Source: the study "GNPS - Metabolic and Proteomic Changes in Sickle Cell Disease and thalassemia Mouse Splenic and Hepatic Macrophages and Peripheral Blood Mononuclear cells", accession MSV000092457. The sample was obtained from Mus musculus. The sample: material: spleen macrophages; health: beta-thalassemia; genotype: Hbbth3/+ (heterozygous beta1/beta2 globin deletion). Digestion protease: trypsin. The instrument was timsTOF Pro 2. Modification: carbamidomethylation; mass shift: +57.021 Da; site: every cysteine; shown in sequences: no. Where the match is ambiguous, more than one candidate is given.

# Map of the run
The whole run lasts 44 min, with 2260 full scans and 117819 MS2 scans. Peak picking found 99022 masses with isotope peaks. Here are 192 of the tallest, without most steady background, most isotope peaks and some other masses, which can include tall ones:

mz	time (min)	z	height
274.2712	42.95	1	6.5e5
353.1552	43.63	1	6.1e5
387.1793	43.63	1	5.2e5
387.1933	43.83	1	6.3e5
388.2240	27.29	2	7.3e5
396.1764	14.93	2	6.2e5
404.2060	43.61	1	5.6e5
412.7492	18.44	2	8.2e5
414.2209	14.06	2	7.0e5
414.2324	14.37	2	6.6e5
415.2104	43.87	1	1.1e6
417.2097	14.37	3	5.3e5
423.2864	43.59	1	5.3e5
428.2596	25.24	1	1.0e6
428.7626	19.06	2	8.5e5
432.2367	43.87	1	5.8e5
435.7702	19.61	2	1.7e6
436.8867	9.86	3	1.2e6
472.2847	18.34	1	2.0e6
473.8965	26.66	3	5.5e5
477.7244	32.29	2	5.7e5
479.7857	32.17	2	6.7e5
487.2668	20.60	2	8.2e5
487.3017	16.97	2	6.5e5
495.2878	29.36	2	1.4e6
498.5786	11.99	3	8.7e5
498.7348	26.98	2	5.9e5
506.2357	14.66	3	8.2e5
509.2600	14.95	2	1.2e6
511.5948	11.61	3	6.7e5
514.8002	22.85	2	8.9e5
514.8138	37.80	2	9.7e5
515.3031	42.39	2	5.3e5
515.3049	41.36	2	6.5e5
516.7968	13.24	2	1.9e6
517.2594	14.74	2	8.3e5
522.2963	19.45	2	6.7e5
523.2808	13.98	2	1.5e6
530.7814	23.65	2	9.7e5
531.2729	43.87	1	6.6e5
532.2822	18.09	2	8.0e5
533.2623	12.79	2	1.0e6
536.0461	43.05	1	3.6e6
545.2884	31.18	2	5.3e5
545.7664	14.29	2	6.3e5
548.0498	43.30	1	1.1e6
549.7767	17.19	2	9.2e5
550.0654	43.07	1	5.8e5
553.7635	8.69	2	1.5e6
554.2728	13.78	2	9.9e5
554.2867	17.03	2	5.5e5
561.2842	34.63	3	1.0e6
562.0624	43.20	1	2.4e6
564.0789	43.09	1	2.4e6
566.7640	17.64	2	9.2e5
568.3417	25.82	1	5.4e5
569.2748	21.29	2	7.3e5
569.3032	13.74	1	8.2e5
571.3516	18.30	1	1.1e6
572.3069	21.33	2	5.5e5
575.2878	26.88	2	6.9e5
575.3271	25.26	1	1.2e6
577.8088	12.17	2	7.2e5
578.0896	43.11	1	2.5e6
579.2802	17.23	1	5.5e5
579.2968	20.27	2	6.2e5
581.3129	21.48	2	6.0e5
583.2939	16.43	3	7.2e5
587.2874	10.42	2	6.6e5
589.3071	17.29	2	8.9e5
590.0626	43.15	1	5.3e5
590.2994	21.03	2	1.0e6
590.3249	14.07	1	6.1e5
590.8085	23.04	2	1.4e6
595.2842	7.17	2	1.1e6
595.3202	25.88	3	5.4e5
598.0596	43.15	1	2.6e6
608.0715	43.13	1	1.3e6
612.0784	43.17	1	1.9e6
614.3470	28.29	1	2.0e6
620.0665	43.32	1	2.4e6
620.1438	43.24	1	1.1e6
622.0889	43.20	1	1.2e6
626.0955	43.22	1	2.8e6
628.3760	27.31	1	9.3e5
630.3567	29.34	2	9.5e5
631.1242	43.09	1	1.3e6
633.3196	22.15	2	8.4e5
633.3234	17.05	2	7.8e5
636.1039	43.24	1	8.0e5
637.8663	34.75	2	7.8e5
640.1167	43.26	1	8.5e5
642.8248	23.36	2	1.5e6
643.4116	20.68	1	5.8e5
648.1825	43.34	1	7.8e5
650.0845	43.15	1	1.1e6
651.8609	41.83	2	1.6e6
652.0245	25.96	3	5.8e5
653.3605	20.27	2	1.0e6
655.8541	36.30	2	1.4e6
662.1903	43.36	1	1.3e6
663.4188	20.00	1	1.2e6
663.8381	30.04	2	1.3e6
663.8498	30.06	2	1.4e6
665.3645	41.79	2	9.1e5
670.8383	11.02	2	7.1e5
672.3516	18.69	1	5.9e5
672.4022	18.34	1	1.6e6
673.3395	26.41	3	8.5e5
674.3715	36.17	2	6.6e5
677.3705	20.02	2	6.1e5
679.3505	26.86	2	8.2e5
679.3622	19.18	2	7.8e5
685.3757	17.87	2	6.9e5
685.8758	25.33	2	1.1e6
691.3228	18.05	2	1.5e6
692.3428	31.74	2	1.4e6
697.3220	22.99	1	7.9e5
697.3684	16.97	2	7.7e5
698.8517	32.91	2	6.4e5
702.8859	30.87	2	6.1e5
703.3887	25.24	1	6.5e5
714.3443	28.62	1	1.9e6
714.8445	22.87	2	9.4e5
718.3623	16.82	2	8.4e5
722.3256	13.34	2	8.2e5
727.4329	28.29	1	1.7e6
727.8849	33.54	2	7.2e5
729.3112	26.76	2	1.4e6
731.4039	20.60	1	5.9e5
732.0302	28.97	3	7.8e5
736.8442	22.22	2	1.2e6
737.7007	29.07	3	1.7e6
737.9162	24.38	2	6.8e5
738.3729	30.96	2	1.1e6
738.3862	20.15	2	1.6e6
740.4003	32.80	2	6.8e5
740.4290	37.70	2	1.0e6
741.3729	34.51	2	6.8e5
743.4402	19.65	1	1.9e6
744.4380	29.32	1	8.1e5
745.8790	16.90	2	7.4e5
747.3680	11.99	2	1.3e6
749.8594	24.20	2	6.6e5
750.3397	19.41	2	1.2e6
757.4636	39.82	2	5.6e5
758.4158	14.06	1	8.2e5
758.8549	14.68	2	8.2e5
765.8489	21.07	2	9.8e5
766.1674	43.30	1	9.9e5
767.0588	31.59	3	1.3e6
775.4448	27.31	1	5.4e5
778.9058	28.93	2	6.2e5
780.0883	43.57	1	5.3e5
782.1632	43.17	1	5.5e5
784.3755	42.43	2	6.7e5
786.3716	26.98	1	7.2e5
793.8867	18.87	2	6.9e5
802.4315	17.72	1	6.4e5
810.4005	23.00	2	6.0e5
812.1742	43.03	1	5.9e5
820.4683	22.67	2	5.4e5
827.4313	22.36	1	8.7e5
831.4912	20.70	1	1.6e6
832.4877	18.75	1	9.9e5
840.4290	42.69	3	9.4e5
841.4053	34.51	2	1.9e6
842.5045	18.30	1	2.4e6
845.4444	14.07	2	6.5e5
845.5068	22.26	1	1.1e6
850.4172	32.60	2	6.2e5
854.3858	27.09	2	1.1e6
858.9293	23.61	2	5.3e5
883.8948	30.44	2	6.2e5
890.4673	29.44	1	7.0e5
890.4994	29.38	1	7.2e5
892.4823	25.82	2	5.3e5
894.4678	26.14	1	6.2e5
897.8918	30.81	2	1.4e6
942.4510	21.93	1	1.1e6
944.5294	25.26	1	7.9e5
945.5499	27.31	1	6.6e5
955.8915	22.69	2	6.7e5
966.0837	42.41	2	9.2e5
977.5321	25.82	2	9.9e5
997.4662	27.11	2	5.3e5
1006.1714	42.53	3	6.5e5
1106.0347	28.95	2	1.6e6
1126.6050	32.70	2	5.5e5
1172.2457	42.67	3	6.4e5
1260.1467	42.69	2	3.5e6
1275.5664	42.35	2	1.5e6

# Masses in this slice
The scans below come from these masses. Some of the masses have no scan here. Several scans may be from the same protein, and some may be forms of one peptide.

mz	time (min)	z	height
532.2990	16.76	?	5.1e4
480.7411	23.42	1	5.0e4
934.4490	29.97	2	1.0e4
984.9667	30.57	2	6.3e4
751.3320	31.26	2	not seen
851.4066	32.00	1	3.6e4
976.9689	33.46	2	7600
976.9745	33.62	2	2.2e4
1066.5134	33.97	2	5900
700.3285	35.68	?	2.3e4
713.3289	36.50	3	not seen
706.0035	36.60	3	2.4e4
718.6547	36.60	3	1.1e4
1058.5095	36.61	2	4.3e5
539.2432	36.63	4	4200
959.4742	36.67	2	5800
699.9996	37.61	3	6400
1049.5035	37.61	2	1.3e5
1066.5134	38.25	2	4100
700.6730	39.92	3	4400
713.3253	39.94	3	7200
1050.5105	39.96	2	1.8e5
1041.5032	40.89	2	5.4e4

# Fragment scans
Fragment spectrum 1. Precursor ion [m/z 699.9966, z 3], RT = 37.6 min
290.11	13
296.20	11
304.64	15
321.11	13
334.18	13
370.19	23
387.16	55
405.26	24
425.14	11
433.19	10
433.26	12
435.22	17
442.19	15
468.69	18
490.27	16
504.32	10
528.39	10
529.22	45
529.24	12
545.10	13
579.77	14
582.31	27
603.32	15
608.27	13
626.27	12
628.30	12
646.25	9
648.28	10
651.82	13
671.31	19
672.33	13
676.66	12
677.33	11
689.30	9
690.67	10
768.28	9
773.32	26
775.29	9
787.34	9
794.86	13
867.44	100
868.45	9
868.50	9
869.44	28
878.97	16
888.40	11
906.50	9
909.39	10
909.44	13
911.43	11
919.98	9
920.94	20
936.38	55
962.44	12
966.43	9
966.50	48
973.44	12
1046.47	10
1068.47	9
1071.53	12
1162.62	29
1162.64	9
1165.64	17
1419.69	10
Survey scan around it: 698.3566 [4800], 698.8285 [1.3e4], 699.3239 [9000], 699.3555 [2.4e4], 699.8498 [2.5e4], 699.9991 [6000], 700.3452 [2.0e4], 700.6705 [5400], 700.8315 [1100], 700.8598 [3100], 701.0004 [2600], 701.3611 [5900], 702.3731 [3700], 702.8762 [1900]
Candidate sequences:
  TPQDSPM[+15.9949]YPVVPVHLDGT[-18.0106]F: 20%
  TPQDSPM[+15.9949]YPVVPVHLD[-18.0106]GTF: 15%
  something unlisted: 65%
These differ only in where the modification sits.
From: Eosinophil cationic protein 1 (Ear1, P97426) (or a close relative), if the peptide is right
Fragment ions (first sequence): 671.31 y6, 867.44 y8, 966.50 y9, 1162.62 y11, 442.19 b4, 529.22 b5, 626.27 b6, 773.32 b7, 936.38 b8, 608.27 b6-H2O, 296.20 internal-PVV, 433.26 internal-VPVH

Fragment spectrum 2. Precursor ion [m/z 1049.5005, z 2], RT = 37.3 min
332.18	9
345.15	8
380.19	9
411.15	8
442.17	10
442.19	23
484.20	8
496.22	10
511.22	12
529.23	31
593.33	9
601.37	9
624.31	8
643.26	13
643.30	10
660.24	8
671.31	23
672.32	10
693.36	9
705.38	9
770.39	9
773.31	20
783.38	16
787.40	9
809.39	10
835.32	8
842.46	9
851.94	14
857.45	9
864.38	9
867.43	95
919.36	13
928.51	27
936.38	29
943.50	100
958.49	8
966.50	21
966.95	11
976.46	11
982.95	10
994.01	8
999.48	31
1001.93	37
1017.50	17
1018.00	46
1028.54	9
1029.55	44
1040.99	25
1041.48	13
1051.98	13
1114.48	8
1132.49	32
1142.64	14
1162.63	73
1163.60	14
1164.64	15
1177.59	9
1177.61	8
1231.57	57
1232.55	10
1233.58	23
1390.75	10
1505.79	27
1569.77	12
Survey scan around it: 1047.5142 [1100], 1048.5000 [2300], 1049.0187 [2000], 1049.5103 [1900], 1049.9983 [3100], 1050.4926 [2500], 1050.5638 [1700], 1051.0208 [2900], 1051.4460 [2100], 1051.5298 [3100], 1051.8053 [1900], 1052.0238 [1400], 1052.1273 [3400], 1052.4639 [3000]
Candidate sequences:
  TPQDSPM[+15.9949]YPVVPVHLDGT[-18.0106]F: 45%
  TPQDSPM[+15.9949]YPVVPVHLD[-18.0106]GTF: 40%
  something unlisted: 15%
These differ only in where the modification sits.
From: Eosinophil cationic protein 1 (Ear1, P97426) (or a close relative)
Fragment ions (first sequence): 671.31 y6, 770.39 y7, 867.43 y8, 966.50 y9, 1162.63 y11, 1569.77 y14, 442.19 b4, 529.23 b5, 773.31 b7, 936.38 b8, 1132.49 b10, 1231.57 b11, 966.95 b18++, 511.22 b5-H2O, 919.36 b8-NH3, 1114.48 b10-H2O, 1017.50 prec-CH4SO++, 1040.99 prec-NH3++

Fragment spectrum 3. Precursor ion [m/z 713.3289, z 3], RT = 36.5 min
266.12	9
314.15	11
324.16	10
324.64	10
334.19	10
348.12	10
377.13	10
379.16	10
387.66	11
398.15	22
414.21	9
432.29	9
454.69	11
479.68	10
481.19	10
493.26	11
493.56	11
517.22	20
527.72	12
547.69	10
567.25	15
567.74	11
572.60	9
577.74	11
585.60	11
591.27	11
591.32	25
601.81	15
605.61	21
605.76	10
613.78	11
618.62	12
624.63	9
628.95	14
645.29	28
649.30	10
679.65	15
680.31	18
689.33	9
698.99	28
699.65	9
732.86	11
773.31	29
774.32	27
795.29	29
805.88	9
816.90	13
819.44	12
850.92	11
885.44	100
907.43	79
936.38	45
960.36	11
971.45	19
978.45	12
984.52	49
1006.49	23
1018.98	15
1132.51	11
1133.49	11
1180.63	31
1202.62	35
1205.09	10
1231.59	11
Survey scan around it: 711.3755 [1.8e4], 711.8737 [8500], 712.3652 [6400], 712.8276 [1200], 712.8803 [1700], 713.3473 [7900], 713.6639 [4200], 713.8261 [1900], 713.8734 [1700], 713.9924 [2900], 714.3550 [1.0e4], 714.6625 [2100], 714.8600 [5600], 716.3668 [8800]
Candidate sequences:
  TPQDSPM[+15.9949]YPVVPVHLDGTF with a sodium ion in place of a proton (+21.982 Da) (unlocalised): 30%
  something unlisted: 70%
From: Eosinophil cationic protein 1 (Ear1, P97426) (or a close relative), if the peptide is right
Fragment ions: 324.16 y3, 907.43 y8, 1006.49 y9, 1202.62 y11, 601.81 y11++, 1018.98 y18++, 773.31 b7, 936.38 b8, 1132.51 b10, 1231.59 b11, 978.45 b18-NH3++, 334.19 internal-PVH

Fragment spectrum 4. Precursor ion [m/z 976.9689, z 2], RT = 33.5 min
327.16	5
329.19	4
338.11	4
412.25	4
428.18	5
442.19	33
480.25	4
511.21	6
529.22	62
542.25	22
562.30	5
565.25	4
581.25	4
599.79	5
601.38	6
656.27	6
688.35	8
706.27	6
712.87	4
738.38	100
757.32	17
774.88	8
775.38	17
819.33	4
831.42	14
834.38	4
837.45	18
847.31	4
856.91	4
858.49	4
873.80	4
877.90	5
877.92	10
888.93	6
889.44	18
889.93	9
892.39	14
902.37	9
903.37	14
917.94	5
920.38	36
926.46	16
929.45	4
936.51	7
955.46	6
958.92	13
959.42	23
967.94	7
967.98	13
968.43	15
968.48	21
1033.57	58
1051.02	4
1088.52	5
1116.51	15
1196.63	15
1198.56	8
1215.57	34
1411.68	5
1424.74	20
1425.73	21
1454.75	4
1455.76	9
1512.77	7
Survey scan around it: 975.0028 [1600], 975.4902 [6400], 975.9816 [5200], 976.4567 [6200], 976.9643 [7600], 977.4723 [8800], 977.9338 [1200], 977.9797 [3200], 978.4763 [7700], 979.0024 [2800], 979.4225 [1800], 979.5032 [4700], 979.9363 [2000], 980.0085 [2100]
Candidate sequences:
  TPQDSPMYPVVPVHLDGT: 99%
From: Eosinophil cationic protein 1 (Ear1, P97426) (or a close relative)
Fragment ions: 542.25 y5, 738.38 y7, 837.45 y8, 936.51 y9, 1033.57 y10, 1196.63 y11, 1424.74 y13, 712.87 y13++, 877.92 y16++, 926.46 y17++, 327.16 b3, 442.19 b4, 529.22 b5, 757.32 b7, 920.38 b8, 1116.51 b10, 1215.57 b11, 1411.68 b13, 774.88 b14++, 831.42 b15++, 888.93 b16++, 917.94 y17-NH3++, 511.21 b5-H2O, 902.37 b8-H2O, 1198.56 b11-NH3, 892.39 a8, 967.98 prec-H2O++, 968.48 prec-NH3++, 428.18 internal-PQDS, 562.30 internal-PVHLD, 656.27 internal-PQDSPM, 1425.73 y13 M+1

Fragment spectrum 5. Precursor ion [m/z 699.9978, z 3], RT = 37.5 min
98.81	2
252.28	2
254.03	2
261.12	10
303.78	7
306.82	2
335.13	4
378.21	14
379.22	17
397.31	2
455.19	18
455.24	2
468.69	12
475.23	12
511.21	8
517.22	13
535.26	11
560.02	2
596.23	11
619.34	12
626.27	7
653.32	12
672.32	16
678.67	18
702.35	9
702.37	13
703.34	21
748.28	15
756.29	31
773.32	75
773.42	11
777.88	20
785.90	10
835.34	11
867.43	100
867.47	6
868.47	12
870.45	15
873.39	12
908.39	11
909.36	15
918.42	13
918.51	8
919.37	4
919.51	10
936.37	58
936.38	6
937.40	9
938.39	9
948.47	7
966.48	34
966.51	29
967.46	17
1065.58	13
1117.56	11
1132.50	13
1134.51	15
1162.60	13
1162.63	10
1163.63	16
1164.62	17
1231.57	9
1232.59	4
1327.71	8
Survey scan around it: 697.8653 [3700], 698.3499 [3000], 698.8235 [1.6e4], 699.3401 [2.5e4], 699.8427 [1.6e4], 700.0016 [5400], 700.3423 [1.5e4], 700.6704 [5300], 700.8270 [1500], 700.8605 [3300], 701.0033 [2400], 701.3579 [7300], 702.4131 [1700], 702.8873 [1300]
Candidate sequences:
  TPQDSPM[+15.9949]YPVVPVHLDGT[-18.0106]F: 20%
  TPQDSPM[+15.9949]YPVVPVHLD[-18.0106]GTF: 15%
  something unlisted: 65%
These differ only in where the modification sits.
From: Eosinophil cationic protein 1 (Ear1, P97426) (or a close relative), if the peptide is right
Fragment ions (first sequence): 867.43 y8, 966.51 y9, 1065.58 y10, 1162.63 y11, 626.27 b6, 773.32 b7, 936.38 b8, 1132.50 b10, 1231.57 b11, 653.32 y6-H2O, 511.21 b5-H2O, 756.29 b7-NH3, 908.39 a8

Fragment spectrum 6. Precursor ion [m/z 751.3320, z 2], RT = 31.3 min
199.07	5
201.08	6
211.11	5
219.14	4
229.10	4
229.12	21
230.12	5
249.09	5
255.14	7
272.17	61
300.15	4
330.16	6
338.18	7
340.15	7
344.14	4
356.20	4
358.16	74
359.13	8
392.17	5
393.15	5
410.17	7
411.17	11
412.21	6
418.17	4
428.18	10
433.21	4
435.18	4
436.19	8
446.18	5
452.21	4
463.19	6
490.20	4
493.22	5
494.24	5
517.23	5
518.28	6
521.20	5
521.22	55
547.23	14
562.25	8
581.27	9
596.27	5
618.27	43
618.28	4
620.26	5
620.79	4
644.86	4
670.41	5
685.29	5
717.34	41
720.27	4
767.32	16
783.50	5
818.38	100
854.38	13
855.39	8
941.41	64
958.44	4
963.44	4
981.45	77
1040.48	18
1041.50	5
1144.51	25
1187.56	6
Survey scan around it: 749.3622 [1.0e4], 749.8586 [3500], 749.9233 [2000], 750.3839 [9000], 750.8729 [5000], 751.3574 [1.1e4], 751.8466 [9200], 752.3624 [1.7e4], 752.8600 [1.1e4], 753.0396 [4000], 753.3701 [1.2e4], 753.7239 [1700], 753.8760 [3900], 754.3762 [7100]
Candidate sequences:
  [+27.9949]-SLEYYTVACDPR: 90%
From: Eosinophil cationic protein 1 (Ear1, P97426)
Fragment ions: 272.17 y2, 547.23 y4, 618.27 y5, 717.34 y6, 818.38 y7, 981.45 y8, 1144.51 y9, 229.12 b2, 358.16 b3, 521.22 b4, 255.14 y2-NH3, 963.44 y8-H2O, 211.11 b2-H2O, 340.15 b3-H2O, 767.32 b6-H2O, 330.16 a3, 493.22 a4, 410.17 internal-YYT-H2O, 428.18 internal-YYT

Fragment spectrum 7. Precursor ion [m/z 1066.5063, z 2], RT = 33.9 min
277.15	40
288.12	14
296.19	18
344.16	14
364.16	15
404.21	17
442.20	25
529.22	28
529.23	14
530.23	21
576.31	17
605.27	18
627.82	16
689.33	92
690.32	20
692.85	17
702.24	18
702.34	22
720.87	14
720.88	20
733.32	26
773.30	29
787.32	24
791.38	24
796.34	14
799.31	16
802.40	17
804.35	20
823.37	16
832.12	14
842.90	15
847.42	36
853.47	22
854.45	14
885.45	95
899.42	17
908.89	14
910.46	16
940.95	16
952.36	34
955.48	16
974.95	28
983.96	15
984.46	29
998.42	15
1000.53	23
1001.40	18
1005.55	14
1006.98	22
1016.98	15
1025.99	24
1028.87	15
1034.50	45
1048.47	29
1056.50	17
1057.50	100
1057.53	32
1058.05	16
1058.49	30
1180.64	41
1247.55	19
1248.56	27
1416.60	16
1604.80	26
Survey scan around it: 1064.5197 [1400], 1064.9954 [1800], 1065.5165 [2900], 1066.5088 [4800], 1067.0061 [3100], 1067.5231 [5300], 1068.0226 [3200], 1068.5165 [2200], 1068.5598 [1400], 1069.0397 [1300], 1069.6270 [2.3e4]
Candidate sequences:
  TPQDSP[+15.9949]M[+15.9949]YPVVPVHLDGTF: 40%
  something unlisted: 60%
From: Eosinophil cationic protein 1 (Ear1, P97426) (or a close relative), if the peptide is right
Fragment ions: 689.33 y6, 885.45 y8, 1180.64 y11, 802.40 y14++, 442.20 b4, 529.22 b5, 952.36 b8, 1247.55 b11, 847.42 b15++, 983.96 b18++, 1006.98 y18-H2O++, 974.95 b18-H2O++, 1034.50 prec-CH4SO++, 1057.50 prec-H2O++, 984.46 b18++ M+1, 1248.56 b11 M+1

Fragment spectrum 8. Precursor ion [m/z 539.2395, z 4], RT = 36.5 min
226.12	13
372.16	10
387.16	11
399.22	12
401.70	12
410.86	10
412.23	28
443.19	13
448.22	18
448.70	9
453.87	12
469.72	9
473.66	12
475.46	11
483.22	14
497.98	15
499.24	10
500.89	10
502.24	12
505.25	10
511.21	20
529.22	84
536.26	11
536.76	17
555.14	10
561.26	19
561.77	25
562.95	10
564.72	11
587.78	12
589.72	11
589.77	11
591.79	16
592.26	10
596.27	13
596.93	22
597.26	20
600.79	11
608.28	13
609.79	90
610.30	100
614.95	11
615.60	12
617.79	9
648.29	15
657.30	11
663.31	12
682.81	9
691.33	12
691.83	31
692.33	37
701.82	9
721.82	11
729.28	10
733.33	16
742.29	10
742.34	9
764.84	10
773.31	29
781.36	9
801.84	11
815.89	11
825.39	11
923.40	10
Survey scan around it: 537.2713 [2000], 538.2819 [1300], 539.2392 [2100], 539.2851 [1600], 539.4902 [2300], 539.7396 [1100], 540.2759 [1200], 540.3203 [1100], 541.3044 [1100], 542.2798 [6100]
Candidate sequences:
  TPQDSPM[+15.9949]YPVVPVHLDGTF + a calcium ion in place of two protons (+37.947 Da) (site open): 40%
  something unlisted: 60%
From: Eosinophil cationic protein 1 (Ear1, P97426) (or a close relative), if the peptide is right
Fragment ions: 923.40 y8, 561.26 y10++, 609.79 y11++, 691.33 y12++, 764.84 y13++, 529.22 b5, 773.31 b7, 600.79 y11-H2O++, 511.21 b5-H2O, 608.28 b6-H2O, 610.30 y11++ M+1

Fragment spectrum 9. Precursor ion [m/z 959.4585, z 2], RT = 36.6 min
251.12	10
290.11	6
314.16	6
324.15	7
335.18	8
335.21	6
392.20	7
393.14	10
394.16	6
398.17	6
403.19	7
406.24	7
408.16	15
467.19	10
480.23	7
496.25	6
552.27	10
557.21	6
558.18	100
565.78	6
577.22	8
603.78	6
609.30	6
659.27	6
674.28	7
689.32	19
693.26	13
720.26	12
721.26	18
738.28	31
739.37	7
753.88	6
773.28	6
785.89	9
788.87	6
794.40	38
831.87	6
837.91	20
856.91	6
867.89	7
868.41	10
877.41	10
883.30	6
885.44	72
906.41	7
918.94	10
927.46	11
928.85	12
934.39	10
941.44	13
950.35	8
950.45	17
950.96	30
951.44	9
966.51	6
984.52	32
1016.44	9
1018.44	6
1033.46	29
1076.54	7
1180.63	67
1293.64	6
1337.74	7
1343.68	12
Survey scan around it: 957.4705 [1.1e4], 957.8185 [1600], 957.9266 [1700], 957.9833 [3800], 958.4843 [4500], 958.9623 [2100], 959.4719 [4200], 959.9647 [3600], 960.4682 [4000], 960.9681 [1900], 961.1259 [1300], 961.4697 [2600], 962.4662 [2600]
Candidate sequences:
  QDSPM[+15.9949]YPVVPVHLDGTF: 95%
From: Eosinophil cationic protein 1 (Ear1, P97426) (or a close relative)
Fragment ions: 324.15 y3, 552.27 y5, 689.32 y6, 885.44 y8, 984.52 y9, 1180.63 y11, 1343.68 y12, 794.40 y14++, 837.91 y15++, 738.28 b6, 934.39 b8, 1033.46 b9, 966.51 y9-H2O, 557.21 b5-H2O, 558.18 b5-NH3, 674.28 b6-CH4SO, 720.26 b6-H2O, 721.26 b6-NH3, 1016.44 b9-NH3, 788.87 b14-H2O++, 868.41 b16-NH3++, 927.46 prec-CH4SO++, 950.45 prec-H2O++, 950.96 prec-NH3++, 408.16 internal-PM[+15.9949]Y

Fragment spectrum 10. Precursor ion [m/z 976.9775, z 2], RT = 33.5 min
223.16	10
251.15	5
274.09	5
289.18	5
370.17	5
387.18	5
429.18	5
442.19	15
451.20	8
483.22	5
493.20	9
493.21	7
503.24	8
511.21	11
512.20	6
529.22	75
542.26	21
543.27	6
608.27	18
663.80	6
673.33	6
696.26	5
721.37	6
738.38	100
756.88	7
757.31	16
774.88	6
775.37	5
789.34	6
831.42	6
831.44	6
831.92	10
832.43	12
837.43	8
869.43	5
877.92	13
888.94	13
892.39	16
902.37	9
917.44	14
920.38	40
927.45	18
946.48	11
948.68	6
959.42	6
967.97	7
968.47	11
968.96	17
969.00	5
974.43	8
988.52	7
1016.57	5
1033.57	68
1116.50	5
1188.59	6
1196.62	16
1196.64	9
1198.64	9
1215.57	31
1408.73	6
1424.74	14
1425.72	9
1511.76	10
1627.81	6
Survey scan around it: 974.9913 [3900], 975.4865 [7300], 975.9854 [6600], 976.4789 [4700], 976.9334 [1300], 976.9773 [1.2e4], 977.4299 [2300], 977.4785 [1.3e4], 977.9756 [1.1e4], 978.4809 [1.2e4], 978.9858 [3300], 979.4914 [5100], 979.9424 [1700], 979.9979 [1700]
The same precursor as scan 4 and at about the same time. The peaks in common include scan 4's b16++, y5, y7, y8, y10, y11, y13 and y16++.
Candidate sequences:
  TPQDSPMYPVVPVHLDGT: 98%
From: Eosinophil cationic protein 1 (Ear1, P97426) (or a close relative)
Fragment ions: 542.26 y5, 738.38 y7, 837.43 y8, 1033.57 y10, 1196.62 y11, 1424.74 y13, 1511.76 y14, 877.92 y16++, 442.19 b4, 529.22 b5, 757.31 b7, 920.38 b8, 1116.50 b10, 1215.57 b11, 774.88 b14++, 831.42 b15++, 888.94 b16++, 917.44 b17++, 387.18 y4-H2O, 869.43 y16-NH3++, 511.21 b5-H2O, 512.20 b5-NH3, 608.27 b6-H2O, 902.37 b8-H2O, 967.97 prec-H2O++, 968.47 prec-NH3++, 223.16 internal-HL-CO, 251.15 internal-HL, 831.92 b15++ M+1, 968.96 prec-NH3++ M+1

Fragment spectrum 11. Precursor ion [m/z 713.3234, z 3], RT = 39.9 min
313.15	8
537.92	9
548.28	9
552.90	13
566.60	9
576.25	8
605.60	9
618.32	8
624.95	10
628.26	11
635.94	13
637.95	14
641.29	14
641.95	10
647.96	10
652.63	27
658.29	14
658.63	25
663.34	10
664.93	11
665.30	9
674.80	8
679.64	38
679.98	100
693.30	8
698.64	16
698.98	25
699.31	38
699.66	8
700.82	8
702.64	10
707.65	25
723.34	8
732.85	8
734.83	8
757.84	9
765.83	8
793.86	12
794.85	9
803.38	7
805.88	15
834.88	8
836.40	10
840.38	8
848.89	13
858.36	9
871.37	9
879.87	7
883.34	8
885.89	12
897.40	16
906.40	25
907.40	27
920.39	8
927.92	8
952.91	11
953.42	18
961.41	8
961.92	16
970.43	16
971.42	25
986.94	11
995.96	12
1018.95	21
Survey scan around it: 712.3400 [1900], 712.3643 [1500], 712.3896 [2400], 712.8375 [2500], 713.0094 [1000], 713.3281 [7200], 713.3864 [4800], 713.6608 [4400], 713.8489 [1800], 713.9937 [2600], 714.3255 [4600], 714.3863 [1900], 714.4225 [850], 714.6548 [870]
Candidate sequences:
  TPQDSPMYPVVPVHLDGTF + a calcium ion in place of two protons (+37.947 Da) (site open): 40%
  something unlisted: 60%
From: Eosinophil cationic protein 1 (Ear1, P97426) (or a close relative), if the peptide is right
Fragment ions: 848.89 y15++, 906.40 y16++, 970.43 y17++, 1018.95 y18++, 679.64 y18+++, 920.39 b8, 986.94 b18++, 897.40 y16-H2O++, 961.41 y17-H2O++, 961.92 y17-NH3++, 707.65 prec-NH3+++

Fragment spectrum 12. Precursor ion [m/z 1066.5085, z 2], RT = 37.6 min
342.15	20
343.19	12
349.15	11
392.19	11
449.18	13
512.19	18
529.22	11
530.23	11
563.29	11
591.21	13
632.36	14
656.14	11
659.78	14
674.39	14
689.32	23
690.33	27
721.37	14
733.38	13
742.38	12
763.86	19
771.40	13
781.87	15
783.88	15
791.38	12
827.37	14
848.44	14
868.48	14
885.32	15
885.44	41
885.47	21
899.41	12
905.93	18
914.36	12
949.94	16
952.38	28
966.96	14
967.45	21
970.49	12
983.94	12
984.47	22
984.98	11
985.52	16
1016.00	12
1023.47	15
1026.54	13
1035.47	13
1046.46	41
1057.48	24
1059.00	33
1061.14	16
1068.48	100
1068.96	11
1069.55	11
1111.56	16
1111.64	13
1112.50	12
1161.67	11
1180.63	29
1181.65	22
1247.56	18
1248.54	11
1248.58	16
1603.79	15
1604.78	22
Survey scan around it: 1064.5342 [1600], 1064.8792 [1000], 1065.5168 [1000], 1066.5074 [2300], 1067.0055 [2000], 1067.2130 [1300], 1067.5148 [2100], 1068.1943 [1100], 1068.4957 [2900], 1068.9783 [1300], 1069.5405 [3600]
Candidate sequences:
  TPQDSP[+15.9949]M[+15.9949]YPVVPVHLDGTF: 40%
  something unlisted: 60%
From: Eosinophil cationic protein 1 (Ear1, P97426) (or a close relative), if the peptide is right
Fragment ions: 689.32 y6, 885.44 y8, 1180.63 y11, 1603.79 y14, 967.45 y17++, 1016.00 y18++, 529.22 b5, 952.38 b8, 1247.56 b11, 781.87 b14-H2O++, 1057.48 prec-H2O++

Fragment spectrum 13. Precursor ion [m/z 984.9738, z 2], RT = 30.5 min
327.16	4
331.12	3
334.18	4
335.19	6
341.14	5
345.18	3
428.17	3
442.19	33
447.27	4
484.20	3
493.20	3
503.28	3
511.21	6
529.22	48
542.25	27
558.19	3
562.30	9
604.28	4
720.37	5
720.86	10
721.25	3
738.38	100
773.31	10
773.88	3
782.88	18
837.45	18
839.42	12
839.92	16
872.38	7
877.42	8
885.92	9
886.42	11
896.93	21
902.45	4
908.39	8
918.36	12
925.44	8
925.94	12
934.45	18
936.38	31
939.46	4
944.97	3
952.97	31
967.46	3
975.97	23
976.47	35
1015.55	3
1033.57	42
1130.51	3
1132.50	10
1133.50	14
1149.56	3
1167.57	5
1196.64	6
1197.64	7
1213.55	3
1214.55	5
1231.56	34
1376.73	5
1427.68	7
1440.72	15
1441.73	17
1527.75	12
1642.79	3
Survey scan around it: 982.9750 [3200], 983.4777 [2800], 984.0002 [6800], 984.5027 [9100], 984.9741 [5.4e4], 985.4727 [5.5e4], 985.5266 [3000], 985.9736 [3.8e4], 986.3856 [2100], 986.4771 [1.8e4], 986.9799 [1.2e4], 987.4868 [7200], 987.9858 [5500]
Against scan 10, this peptide measures about 15.99 Da heavier. Shared peaks include scan 10's b4, b5, y5, y7, y8, y10 and y11. Moved by the same mass, divided by the ion's charge: that scan's b7 to 773.31, b8 to 936.38, b10 to 1132.50, b11 to 1231.56, b14++ to 782.88.
Candidate sequences:
  TPQDSPM[+15.9949]YPVVPVHLDGT: 90%
  TPQDSP[+15.9949]MYPVVPVHLDGT: 10%
These differ only in where the modification sits.
From: Eosinophil cationic protein 1 (Ear1, P97426) (or a close relative)
Fragment ions (first sequence): 542.25 y5, 738.38 y7, 837.45 y8, 1033.57 y10, 1196.64 y11, 1440.72 y13, 720.86 y13++, 1527.75 y14, 1642.79 y15, 885.92 y16++, 934.45 y17++, 327.16 b3, 442.19 b4, 529.22 b5, 773.31 b7, 936.38 b8, 1132.50 b10, 1231.56 b11, 1427.68 b13, 782.88 b14++, 839.42 b15++, 896.93 b16++, 925.44 b17++, 720.37 y7-H2O, 1015.55 y10-H2O, 877.42 y16-NH3++, 902.45 y17-CH4SO++, 925.94 y17-NH3++, 511.21 b5-H2O, 872.38 b8-CH4SO, 918.36 b8-H2O, 1167.57 b11-CH4SO, 1213.55 b11-H2O, 1214.55 b11-NH3, 773.88 b14-H2O++, 908.39 a8, 952.97 prec-CH4SO++, 975.97 prec-H2O++, 976.47 prec-NH3++, 331.12 internal-QDS, 447.27 internal-PVHL, 562.30 internal-PVHLD, 604.28 internal-PM[+15.9949]YPV, 839.92 b15++ M+1, 886.42 y16++ M+1, 1133.50 b10 M+1, 1197.64 y11 M+1, 1441.73 y13 M+1

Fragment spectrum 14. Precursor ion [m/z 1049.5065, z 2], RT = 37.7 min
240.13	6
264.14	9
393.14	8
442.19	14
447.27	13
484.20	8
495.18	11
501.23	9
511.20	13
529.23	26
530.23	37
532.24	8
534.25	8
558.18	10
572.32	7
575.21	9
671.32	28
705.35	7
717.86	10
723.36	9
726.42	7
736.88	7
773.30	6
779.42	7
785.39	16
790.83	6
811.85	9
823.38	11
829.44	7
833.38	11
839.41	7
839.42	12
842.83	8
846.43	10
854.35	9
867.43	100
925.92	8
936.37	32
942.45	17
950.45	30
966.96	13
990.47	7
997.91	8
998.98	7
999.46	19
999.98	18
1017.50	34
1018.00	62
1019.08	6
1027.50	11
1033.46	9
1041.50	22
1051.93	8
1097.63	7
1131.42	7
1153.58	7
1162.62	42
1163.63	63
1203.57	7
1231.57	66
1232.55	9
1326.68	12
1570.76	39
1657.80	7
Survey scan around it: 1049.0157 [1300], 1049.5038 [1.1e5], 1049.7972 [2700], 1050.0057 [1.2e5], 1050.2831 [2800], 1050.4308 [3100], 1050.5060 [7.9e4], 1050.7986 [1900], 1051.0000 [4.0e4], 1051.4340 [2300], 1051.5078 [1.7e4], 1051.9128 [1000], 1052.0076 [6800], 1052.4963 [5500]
Candidate sequences:
  TPQDSPM[+15.9949]YPVVPVHLD[-18.0106]GTF: 45%
  TPQDSPM[+15.9949]YPVVPVHLDGT[-18.0106]F: 45%
  something unlisted: 10%
These differ only in where the modification sits.
From: Eosinophil cationic protein 1 (Ear1, P97426) (or a close relative)
Fragment ions (first sequence): 534.25 y5, 671.32 y6, 867.43 y8, 1162.62 y11, 736.88 y13++, 785.39 y14++, 950.45 y17++, 998.98 y18++, 442.19 b4, 529.23 b5, 773.30 b7, 936.37 b8, 1231.57 b11, 839.42 b15++, 966.96 b18++, 990.47 y18-NH3++, 511.20 b5-H2O, 501.23 a5, 1203.57 a11, 1017.50 prec-CH4SO++, 447.27 internal-PVHL, 1018.00 prec-CH4SO++ M+1

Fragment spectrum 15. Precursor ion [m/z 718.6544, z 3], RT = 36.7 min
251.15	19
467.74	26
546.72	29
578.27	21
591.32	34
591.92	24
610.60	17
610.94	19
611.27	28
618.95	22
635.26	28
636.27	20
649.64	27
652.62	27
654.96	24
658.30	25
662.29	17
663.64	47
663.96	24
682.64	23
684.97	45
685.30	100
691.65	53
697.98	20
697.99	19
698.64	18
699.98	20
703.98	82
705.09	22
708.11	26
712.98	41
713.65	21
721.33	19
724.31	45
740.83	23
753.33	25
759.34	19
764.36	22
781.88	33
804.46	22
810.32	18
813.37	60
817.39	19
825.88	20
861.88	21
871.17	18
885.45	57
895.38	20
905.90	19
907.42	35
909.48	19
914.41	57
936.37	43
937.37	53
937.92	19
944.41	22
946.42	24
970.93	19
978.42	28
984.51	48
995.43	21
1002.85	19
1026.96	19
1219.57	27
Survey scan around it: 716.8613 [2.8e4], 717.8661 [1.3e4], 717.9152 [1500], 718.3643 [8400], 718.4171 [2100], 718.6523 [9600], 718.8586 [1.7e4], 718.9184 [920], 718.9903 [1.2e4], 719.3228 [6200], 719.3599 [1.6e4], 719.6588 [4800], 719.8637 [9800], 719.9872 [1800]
Candidate sequences: not identified

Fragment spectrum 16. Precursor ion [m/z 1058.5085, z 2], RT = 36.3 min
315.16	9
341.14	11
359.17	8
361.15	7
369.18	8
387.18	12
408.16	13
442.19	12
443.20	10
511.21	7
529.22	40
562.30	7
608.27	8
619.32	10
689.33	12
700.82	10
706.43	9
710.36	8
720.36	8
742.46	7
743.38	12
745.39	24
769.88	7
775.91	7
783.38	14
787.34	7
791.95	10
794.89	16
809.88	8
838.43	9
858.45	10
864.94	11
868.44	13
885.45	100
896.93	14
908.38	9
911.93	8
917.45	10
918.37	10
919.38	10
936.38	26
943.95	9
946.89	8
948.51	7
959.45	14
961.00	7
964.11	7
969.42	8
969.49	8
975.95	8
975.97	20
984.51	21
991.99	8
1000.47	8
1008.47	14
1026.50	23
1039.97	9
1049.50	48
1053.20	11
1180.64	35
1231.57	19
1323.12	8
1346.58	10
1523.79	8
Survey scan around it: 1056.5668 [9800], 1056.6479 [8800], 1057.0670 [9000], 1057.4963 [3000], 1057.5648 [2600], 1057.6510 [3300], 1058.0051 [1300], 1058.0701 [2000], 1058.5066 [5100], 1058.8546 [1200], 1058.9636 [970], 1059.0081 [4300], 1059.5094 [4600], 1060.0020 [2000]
Against scan 13, the neutral mass is about 147.07 Da heavier. Recurring here: that scan's b4, b5, b8, b11 and b16++. Moved by the same mass, divided by the ion's charge: scan 13's y5 to 689.33 (y6 here), y7 to 885.45 (y8 here), y8 to 984.51 (y9 here), y10 to 1180.64 (y11 here), y16++ to 959.45 (y17++ here).
Candidate sequences:
  TPQDSPM[+15.9949]YPVVPVHLDGTF: 99%
From: Eosinophil cationic protein 1 (Ear1, P97426) (or a close relative)
Fragment ions: 689.33 y6, 885.45 y8, 984.51 y9, 1180.64 y11, 959.45 y17++, 442.19 b4, 529.22 b5, 936.38 b8, 1231.57 b11, 896.93 b16++, 975.97 b18++, 1523.79 y14-CH4SO, 511.21 b5-H2O, 608.27 b6-H2O, 918.37 b8-H2O, 908.38 a8, 1026.50 prec-CH4SO++, 1049.50 prec-H2O++, 408.16 internal-PM[+15.9949]Y, 562.30 internal-PVHLD, 619.32 internal-PVHLDG, 919.38 b8-H2O M+1

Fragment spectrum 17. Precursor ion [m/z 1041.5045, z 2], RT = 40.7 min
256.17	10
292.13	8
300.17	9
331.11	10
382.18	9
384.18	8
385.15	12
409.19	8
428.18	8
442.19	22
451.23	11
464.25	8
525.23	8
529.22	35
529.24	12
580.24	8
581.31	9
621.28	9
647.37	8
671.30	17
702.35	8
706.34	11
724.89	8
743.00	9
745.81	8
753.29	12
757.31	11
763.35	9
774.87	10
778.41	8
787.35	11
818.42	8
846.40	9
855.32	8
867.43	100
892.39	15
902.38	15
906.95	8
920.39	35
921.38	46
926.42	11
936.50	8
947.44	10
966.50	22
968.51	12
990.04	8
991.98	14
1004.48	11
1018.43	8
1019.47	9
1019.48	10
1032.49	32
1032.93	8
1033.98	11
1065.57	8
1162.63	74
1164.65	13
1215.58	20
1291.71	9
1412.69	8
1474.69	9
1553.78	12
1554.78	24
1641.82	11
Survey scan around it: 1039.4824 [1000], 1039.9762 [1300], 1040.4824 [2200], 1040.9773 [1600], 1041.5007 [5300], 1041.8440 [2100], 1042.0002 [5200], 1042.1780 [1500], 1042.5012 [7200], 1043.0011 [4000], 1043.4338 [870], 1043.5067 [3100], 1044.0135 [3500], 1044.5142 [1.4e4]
Candidate sequences:
  TPQDSPMYPVVPVHLDGT[-18.0106]F: 45%
  TPQDSPMYPVVPVHLD[-18.0106]GTF: 45%
  something unlisted: 10%
These differ only in where the modification sits.
From: Eosinophil cationic protein 1 (Ear1, P97426) (or a close relative)
Fragment ions (first sequence): 671.30 y6, 867.43 y8, 966.50 y9, 1065.57 y10, 1162.63 y11, 1553.78 y14, 442.19 b4, 529.22 b5, 757.31 b7, 920.39 b8, 1215.58 b11, 774.87 b14++, 902.38 b8-H2O, 1032.49 prec-H2O++, 428.18 internal-PQDS, 525.23 internal-PQDSP

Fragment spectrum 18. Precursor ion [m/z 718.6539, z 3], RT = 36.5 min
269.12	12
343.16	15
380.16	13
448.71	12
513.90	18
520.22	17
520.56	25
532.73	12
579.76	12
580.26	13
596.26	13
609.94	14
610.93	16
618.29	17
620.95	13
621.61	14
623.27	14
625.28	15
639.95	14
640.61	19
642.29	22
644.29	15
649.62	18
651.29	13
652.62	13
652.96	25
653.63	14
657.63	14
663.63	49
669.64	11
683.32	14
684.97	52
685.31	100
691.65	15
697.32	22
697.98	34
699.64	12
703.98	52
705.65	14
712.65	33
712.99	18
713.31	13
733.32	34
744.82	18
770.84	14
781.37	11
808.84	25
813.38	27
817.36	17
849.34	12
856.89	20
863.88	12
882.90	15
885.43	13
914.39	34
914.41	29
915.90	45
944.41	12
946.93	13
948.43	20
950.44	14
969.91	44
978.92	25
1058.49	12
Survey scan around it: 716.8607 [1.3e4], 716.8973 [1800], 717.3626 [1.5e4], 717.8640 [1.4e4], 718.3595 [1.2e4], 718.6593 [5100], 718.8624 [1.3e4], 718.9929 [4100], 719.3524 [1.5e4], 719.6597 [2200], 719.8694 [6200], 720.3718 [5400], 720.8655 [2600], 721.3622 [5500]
Candidate sequences: unidentified

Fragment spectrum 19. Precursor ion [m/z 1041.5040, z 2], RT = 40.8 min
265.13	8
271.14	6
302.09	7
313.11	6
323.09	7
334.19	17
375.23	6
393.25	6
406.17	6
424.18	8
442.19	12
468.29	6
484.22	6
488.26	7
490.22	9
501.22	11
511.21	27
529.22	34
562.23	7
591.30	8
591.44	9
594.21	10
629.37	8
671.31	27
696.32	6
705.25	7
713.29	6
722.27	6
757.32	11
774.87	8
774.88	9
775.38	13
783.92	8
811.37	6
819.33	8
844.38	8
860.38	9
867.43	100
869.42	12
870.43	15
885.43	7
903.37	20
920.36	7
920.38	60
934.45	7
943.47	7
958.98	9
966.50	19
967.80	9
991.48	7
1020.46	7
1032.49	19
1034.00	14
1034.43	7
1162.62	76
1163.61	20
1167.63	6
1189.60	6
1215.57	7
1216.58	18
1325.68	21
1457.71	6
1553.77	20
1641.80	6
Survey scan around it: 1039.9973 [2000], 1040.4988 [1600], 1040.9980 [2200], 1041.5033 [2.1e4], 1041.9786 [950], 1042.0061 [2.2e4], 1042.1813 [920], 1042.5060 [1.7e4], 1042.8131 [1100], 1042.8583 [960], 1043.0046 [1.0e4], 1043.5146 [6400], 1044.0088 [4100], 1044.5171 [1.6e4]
Candidate sequences:
  TPQDSPMYPVVPVHLDGT[-18.0106]F: 45%
  TPQDSPMYPVVPVHLD[-18.0106]GTF: 45%
  something unlisted: 10%
These differ only in where the modification sits.
From: Eosinophil cationic protein 1 (Ear1, P97426) (or a close relative)
Fragment ions (first sequence): 671.31 y6, 867.43 y8, 966.50 y9, 1162.62 y11, 1325.68 y12, 1553.77 y14, 442.19 b4, 529.22 b5, 757.32 b7, 920.38 b8, 1215.57 b11, 774.88 b14++, 958.98 b18++, 869.42 y16-H2O++, 424.18 b4-H2O, 511.21 b5-H2O, 903.37 b8-NH3, 1032.49 prec-H2O++, 334.19 internal-PVH, 393.25 internal-PVVP, 629.37 internal-PVVPVH

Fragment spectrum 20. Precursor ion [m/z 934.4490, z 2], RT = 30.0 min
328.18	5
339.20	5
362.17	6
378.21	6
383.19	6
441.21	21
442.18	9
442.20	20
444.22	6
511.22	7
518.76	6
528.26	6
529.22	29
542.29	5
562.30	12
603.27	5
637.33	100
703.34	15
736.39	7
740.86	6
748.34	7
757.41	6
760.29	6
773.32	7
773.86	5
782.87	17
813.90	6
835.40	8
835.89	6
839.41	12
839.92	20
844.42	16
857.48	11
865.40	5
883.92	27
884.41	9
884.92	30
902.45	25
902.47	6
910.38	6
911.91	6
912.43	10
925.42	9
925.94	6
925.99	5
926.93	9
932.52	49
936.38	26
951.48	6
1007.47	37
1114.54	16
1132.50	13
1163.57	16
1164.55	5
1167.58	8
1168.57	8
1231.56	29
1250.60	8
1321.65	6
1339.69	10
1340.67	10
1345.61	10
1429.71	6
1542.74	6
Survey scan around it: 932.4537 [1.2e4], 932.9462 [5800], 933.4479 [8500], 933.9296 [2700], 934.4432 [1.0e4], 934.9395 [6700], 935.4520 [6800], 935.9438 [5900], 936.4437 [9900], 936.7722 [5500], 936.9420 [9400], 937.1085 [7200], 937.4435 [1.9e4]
Relative to scan 13, this peptide measures about 101.05 Da lighter. Shared peaks include scan 13's b4, b5, b7, b8, b10, b11, b14++ and b15++. Moved by the same mass: scan 13's y5 to 441.21 (y4 here), y7 to 637.33 (y6 here), y8 to 736.39 (y7 here), y10 to 932.52 (y9 here), y13 to 1339.69 (y12 here).
Candidate sequences:
  TPQDSPM[+15.9949]YPVVPVHLDG: 90%
  TPQDSP[+15.9949]MYPVVPVHLDG: 5%
These differ only in where the modification sits.
From: Eosinophil cationic protein 1 (Ear1, P97426) (or a close relative)
Fragment ions (first sequence): 441.21 y4, 637.33 y6, 736.39 y7, 932.52 y9, 1339.69 y12, 835.40 y15++, 883.92 y16++, 442.20 b4, 529.22 b5, 773.32 b7, 936.38 b8, 1132.50 b10, 1231.56 b11, 782.87 b14++, 839.41 b15++, 1321.65 y12-H2O, 511.22 b5-H2O, 773.86 b14-H2O++, 902.45 prec-CH4SO++, 925.94 prec-NH3++, 562.30 internal-PVHLD

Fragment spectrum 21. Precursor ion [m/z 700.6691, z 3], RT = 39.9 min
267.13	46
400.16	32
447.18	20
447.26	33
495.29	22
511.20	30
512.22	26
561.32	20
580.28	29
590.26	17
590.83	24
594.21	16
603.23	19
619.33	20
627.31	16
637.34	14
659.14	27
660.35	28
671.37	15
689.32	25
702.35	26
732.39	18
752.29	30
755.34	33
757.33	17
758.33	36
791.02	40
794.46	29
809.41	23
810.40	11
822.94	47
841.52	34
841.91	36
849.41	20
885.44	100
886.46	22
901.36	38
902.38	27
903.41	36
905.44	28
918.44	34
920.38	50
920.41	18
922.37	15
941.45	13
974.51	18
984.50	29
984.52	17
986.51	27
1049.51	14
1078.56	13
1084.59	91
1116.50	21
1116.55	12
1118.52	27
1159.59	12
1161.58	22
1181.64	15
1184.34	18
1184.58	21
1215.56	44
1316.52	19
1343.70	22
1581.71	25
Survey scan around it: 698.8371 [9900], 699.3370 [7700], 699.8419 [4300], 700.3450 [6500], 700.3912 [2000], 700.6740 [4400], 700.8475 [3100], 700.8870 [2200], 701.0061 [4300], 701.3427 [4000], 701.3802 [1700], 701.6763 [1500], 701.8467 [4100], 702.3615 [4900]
Relative to scan 16, the neutral mass is about 16.02 Da lighter. Shared peaks include scan 16's y6, y8 and y9. Shifted by that mass: that scan's b8 to 920.38, b11 to 1215.56.
Candidate sequences:
  TPQDSPMYPVVPVHLDGTF: 90%
From: Eosinophil cationic protein 1 (Ear1, P97426) (or a close relative)
Fragment ions: 267.13 y2, 689.32 y6, 885.44 y8, 984.52 y9, 590.83 y11++, 1343.70 y12, 757.33 b7, 920.38 b8, 1116.50 b10, 1215.56 b11, 902.38 b8-H2O

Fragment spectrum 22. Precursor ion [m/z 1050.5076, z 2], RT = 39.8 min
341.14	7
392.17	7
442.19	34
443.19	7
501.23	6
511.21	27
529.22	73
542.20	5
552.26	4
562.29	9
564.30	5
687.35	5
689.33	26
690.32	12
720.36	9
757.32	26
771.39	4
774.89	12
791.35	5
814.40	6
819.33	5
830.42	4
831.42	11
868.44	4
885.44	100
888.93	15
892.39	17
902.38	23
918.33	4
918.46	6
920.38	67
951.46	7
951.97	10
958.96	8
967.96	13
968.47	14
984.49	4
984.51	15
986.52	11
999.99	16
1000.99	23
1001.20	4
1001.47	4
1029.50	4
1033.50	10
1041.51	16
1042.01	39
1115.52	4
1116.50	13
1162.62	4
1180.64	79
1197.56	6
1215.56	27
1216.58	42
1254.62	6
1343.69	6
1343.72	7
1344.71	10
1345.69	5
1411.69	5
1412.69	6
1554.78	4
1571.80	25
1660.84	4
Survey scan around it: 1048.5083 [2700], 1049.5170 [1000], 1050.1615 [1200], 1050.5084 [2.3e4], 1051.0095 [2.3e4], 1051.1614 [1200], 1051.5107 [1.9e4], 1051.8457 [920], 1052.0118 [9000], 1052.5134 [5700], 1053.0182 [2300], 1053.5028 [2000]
The same neutral mass as scan 21, in a different charge state and at about the same time. The peaks in common include that scan's b7, b8, b10, b11, y6, y8, y9 and y12.
Candidate sequences:
  TPQDSPMYPVVPVHLDGTF: 99%
From: Eosinophil cationic protein 1 (Ear1, P97426) (or a close relative)
Fragment ions: 552.26 y5, 689.33 y6, 885.44 y8, 984.51 y9, 1180.64 y11, 1343.69 y12, 1571.80 y14, 951.46 y17++, 999.99 y18++, 442.19 b4, 529.22 b5, 757.32 b7, 920.38 b8, 1116.50 b10, 1215.56 b11, 1411.69 b13, 774.89 b14++, 831.42 b15++, 888.93 b16++, 967.96 b18++, 1162.62 y11-H2O, 511.21 b5-H2O, 902.38 b8-H2O, 1197.56 b11-H2O, 958.96 b18-H2O++, 501.23 a5, 892.39 a8, 1041.51 prec-H2O++, 1042.01 prec-NH3++, 341.14 internal-PQD, 392.17 internal-PMY, 687.35 internal-PMYPVV, 951.97 y17++ M+1, 1412.69 b13 M+1

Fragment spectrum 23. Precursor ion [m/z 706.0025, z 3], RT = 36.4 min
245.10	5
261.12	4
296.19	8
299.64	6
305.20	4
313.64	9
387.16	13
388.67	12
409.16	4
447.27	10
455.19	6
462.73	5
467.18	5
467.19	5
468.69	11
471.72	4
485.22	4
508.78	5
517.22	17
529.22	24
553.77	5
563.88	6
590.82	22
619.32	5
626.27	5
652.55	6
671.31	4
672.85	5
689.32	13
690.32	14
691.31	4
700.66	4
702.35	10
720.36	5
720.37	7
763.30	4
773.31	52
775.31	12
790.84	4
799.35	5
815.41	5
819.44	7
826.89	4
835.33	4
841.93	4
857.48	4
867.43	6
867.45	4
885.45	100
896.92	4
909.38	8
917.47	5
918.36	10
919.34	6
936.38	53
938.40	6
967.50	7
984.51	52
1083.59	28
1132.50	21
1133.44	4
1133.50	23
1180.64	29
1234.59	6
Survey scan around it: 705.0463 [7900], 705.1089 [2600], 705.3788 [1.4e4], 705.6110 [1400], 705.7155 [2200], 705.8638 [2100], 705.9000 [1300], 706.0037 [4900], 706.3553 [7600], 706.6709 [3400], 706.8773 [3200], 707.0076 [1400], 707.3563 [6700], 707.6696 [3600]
The same neutral mass as scan 16, at another charge and at about the same time. The peaks in common include that scan's b5, b8, b16++, y6, y8, y9 and y11.
Candidate sequences:
  TPQDSPM[+15.9949]YPVVPVHLDGTF: 98%
From: Eosinophil cationic protein 1 (Ear1, P97426) (or a close relative)
Fragment ions: 689.32 y6, 885.45 y8, 984.51 y9, 1083.59 y10, 1180.64 y11, 590.82 y11++, 529.22 b5, 626.27 b6, 773.31 b7, 936.38 b8, 1132.50 b10, 896.92 b16++, 671.31 y6-H2O, 867.43 y8-H2O, 918.36 b8-H2O, 919.34 b8-NH3, 245.10 internal-PM[+15.9949], 261.12 internal-YP, 296.19 internal-PVV, 447.27 internal-PVHL, 619.32 internal-PVHLDG, 1133.50 b10 M+1

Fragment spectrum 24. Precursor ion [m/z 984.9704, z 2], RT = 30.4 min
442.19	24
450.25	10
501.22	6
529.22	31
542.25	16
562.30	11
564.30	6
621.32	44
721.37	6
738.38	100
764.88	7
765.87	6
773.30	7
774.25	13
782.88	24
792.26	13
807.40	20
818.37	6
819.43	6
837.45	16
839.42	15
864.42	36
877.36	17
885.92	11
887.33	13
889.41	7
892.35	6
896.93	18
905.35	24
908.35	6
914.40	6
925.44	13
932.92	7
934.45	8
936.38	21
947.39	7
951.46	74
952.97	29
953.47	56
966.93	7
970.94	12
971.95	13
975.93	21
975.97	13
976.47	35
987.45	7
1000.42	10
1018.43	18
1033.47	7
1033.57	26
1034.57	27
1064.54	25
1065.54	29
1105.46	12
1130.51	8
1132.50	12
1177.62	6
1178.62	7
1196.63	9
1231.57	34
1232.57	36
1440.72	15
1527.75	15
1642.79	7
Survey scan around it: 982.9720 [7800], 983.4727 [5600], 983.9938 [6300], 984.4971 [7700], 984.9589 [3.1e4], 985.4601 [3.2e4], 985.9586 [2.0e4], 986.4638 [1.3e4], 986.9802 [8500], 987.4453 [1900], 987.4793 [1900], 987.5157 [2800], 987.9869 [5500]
The same precursor as scan 13 and at about the same time. Recurring here: scan 13's y8, y10, y11, y13, y14, y15, y16++ and y17++.
Candidate sequences:
  TPQDSPM[+15.9949]YPVVPVHLDGT: 95%
  TPQDSP[+15.9949]MYPVVPVHLDGT: 5%
These differ only in where the modification sits.
From: Eosinophil cationic protein 1 (Ear1, P97426) (or a close relative)
Fragment ions (first sequence): 542.25 y5, 738.38 y7, 837.45 y8, 1033.57 y10, 1196.63 y11, 1440.72 y13, 1527.75 y14, 1642.79 y15, 885.92 y16++, 934.45 y17++, 442.19 b4, 529.22 b5, 773.30 b7, 936.38 b8, 1132.50 b10, 1231.57 b11, 782.88 b14++, 839.42 b15++, 896.93 b16++, 925.44 b17++, 819.43 y8-H2O, 1178.62 y11-H2O, 952.97 prec-CH4SO++, 975.97 prec-H2O++, 976.47 prec-NH3++, 562.30 internal-PVHLD, 953.47 prec-CH4SO++ M+1, 1034.57 y10 M+1, 1232.57 b11 M+1

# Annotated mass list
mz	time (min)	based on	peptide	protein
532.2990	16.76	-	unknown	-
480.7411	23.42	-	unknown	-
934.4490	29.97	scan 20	TPQDSPM[+15.9949]YPVVPVHLDG (site uncertain)	Ear1 (or a close relative)
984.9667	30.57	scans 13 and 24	TPQDSPM[+15.9949]YPVVPVHLDGT (site uncertain)	Ear1 (or a close relative)
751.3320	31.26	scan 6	[+27.9949]-SLEYYTVACDPR	Ear1
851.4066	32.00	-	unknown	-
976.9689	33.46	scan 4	TPQDSPMYPVVPVHLDGT	Ear1 (or a close relative)
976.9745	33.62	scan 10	TPQDSPMYPVVPVHLDGT	Ear1 (or a close relative)
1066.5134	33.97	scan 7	TPQDSP[+15.9949]M[+15.9949]YPVVPVHLDGTF (only a guess)	Ear1 (or a close relative), if the peptide is right
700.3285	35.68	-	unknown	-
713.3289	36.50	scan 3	TPQDSPM[+15.9949]YPVVPVHLDGTF with a sodium ion in place of a proton (+21.982 Da); the site is not settled (only a guess)	Ear1 (or a close relative), if the peptide is right
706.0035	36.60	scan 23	TPQDSPM[+15.9949]YPVVPVHLDGTF	Ear1 (or a close relative)
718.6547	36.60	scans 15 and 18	unknown	-
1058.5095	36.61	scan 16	TPQDSPM[+15.9949]YPVVPVHLDGTF	Ear1 (or a close relative)
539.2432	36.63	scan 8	TPQDSPM[+15.9949]YPVVPVHLDGTF with a calcium ion in place of two protons (+37.947 Da); the site is not settled (only a guess)	Ear1 (or a close relative), if the peptide is right
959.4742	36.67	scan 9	QDSPM[+15.9949]YPVVPVHLDGTF	Ear1 (or a close relative)
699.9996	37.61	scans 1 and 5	TPQDSPM[+15.9949]YPVVPVHLDGT[-18.0106]F (only a guess)	Ear1 (or a close relative), if the peptide is right
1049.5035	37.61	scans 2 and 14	TPQDSPM[+15.9949]YPVVPVHLDGT[-18.0106]F (site uncertain)	Ear1 (or a close relative)
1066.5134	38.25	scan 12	TPQDSP[+15.9949]M[+15.9949]YPVVPVHLDGTF (only a guess)	Ear1 (or a close relative), if the peptide is right
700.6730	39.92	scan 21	TPQDSPMYPVVPVHLDGTF	Ear1 (or a close relative)
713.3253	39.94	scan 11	TPQDSPMYPVVPVHLDGTF + a calcium ion in place of two protons (+37.947 Da) (site open) (only a guess)	Ear1 (or a close relative), if the peptide is right
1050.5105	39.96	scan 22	TPQDSPMYPVVPVHLDGTF	Ear1 (or a close relative)
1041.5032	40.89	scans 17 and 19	TPQDSPMYPVVPVHLDGT[-18.0106]F (site uncertain)	Ear1 (or a close relative)

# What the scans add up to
- Scans 2, 4, 6, 9, 10, 13, 14, 16, 17, 19, 20, 21, 22, 23 and 24: 5 peptides of Eosinophil cationic protein 1 (Ear1, P97426). These scans cover residues 125-155 of its 155 residues. 4 of the peptides could also come from a close relative. Scans 1, 3, 5, 7, 8, 11 and 12 may belong here too.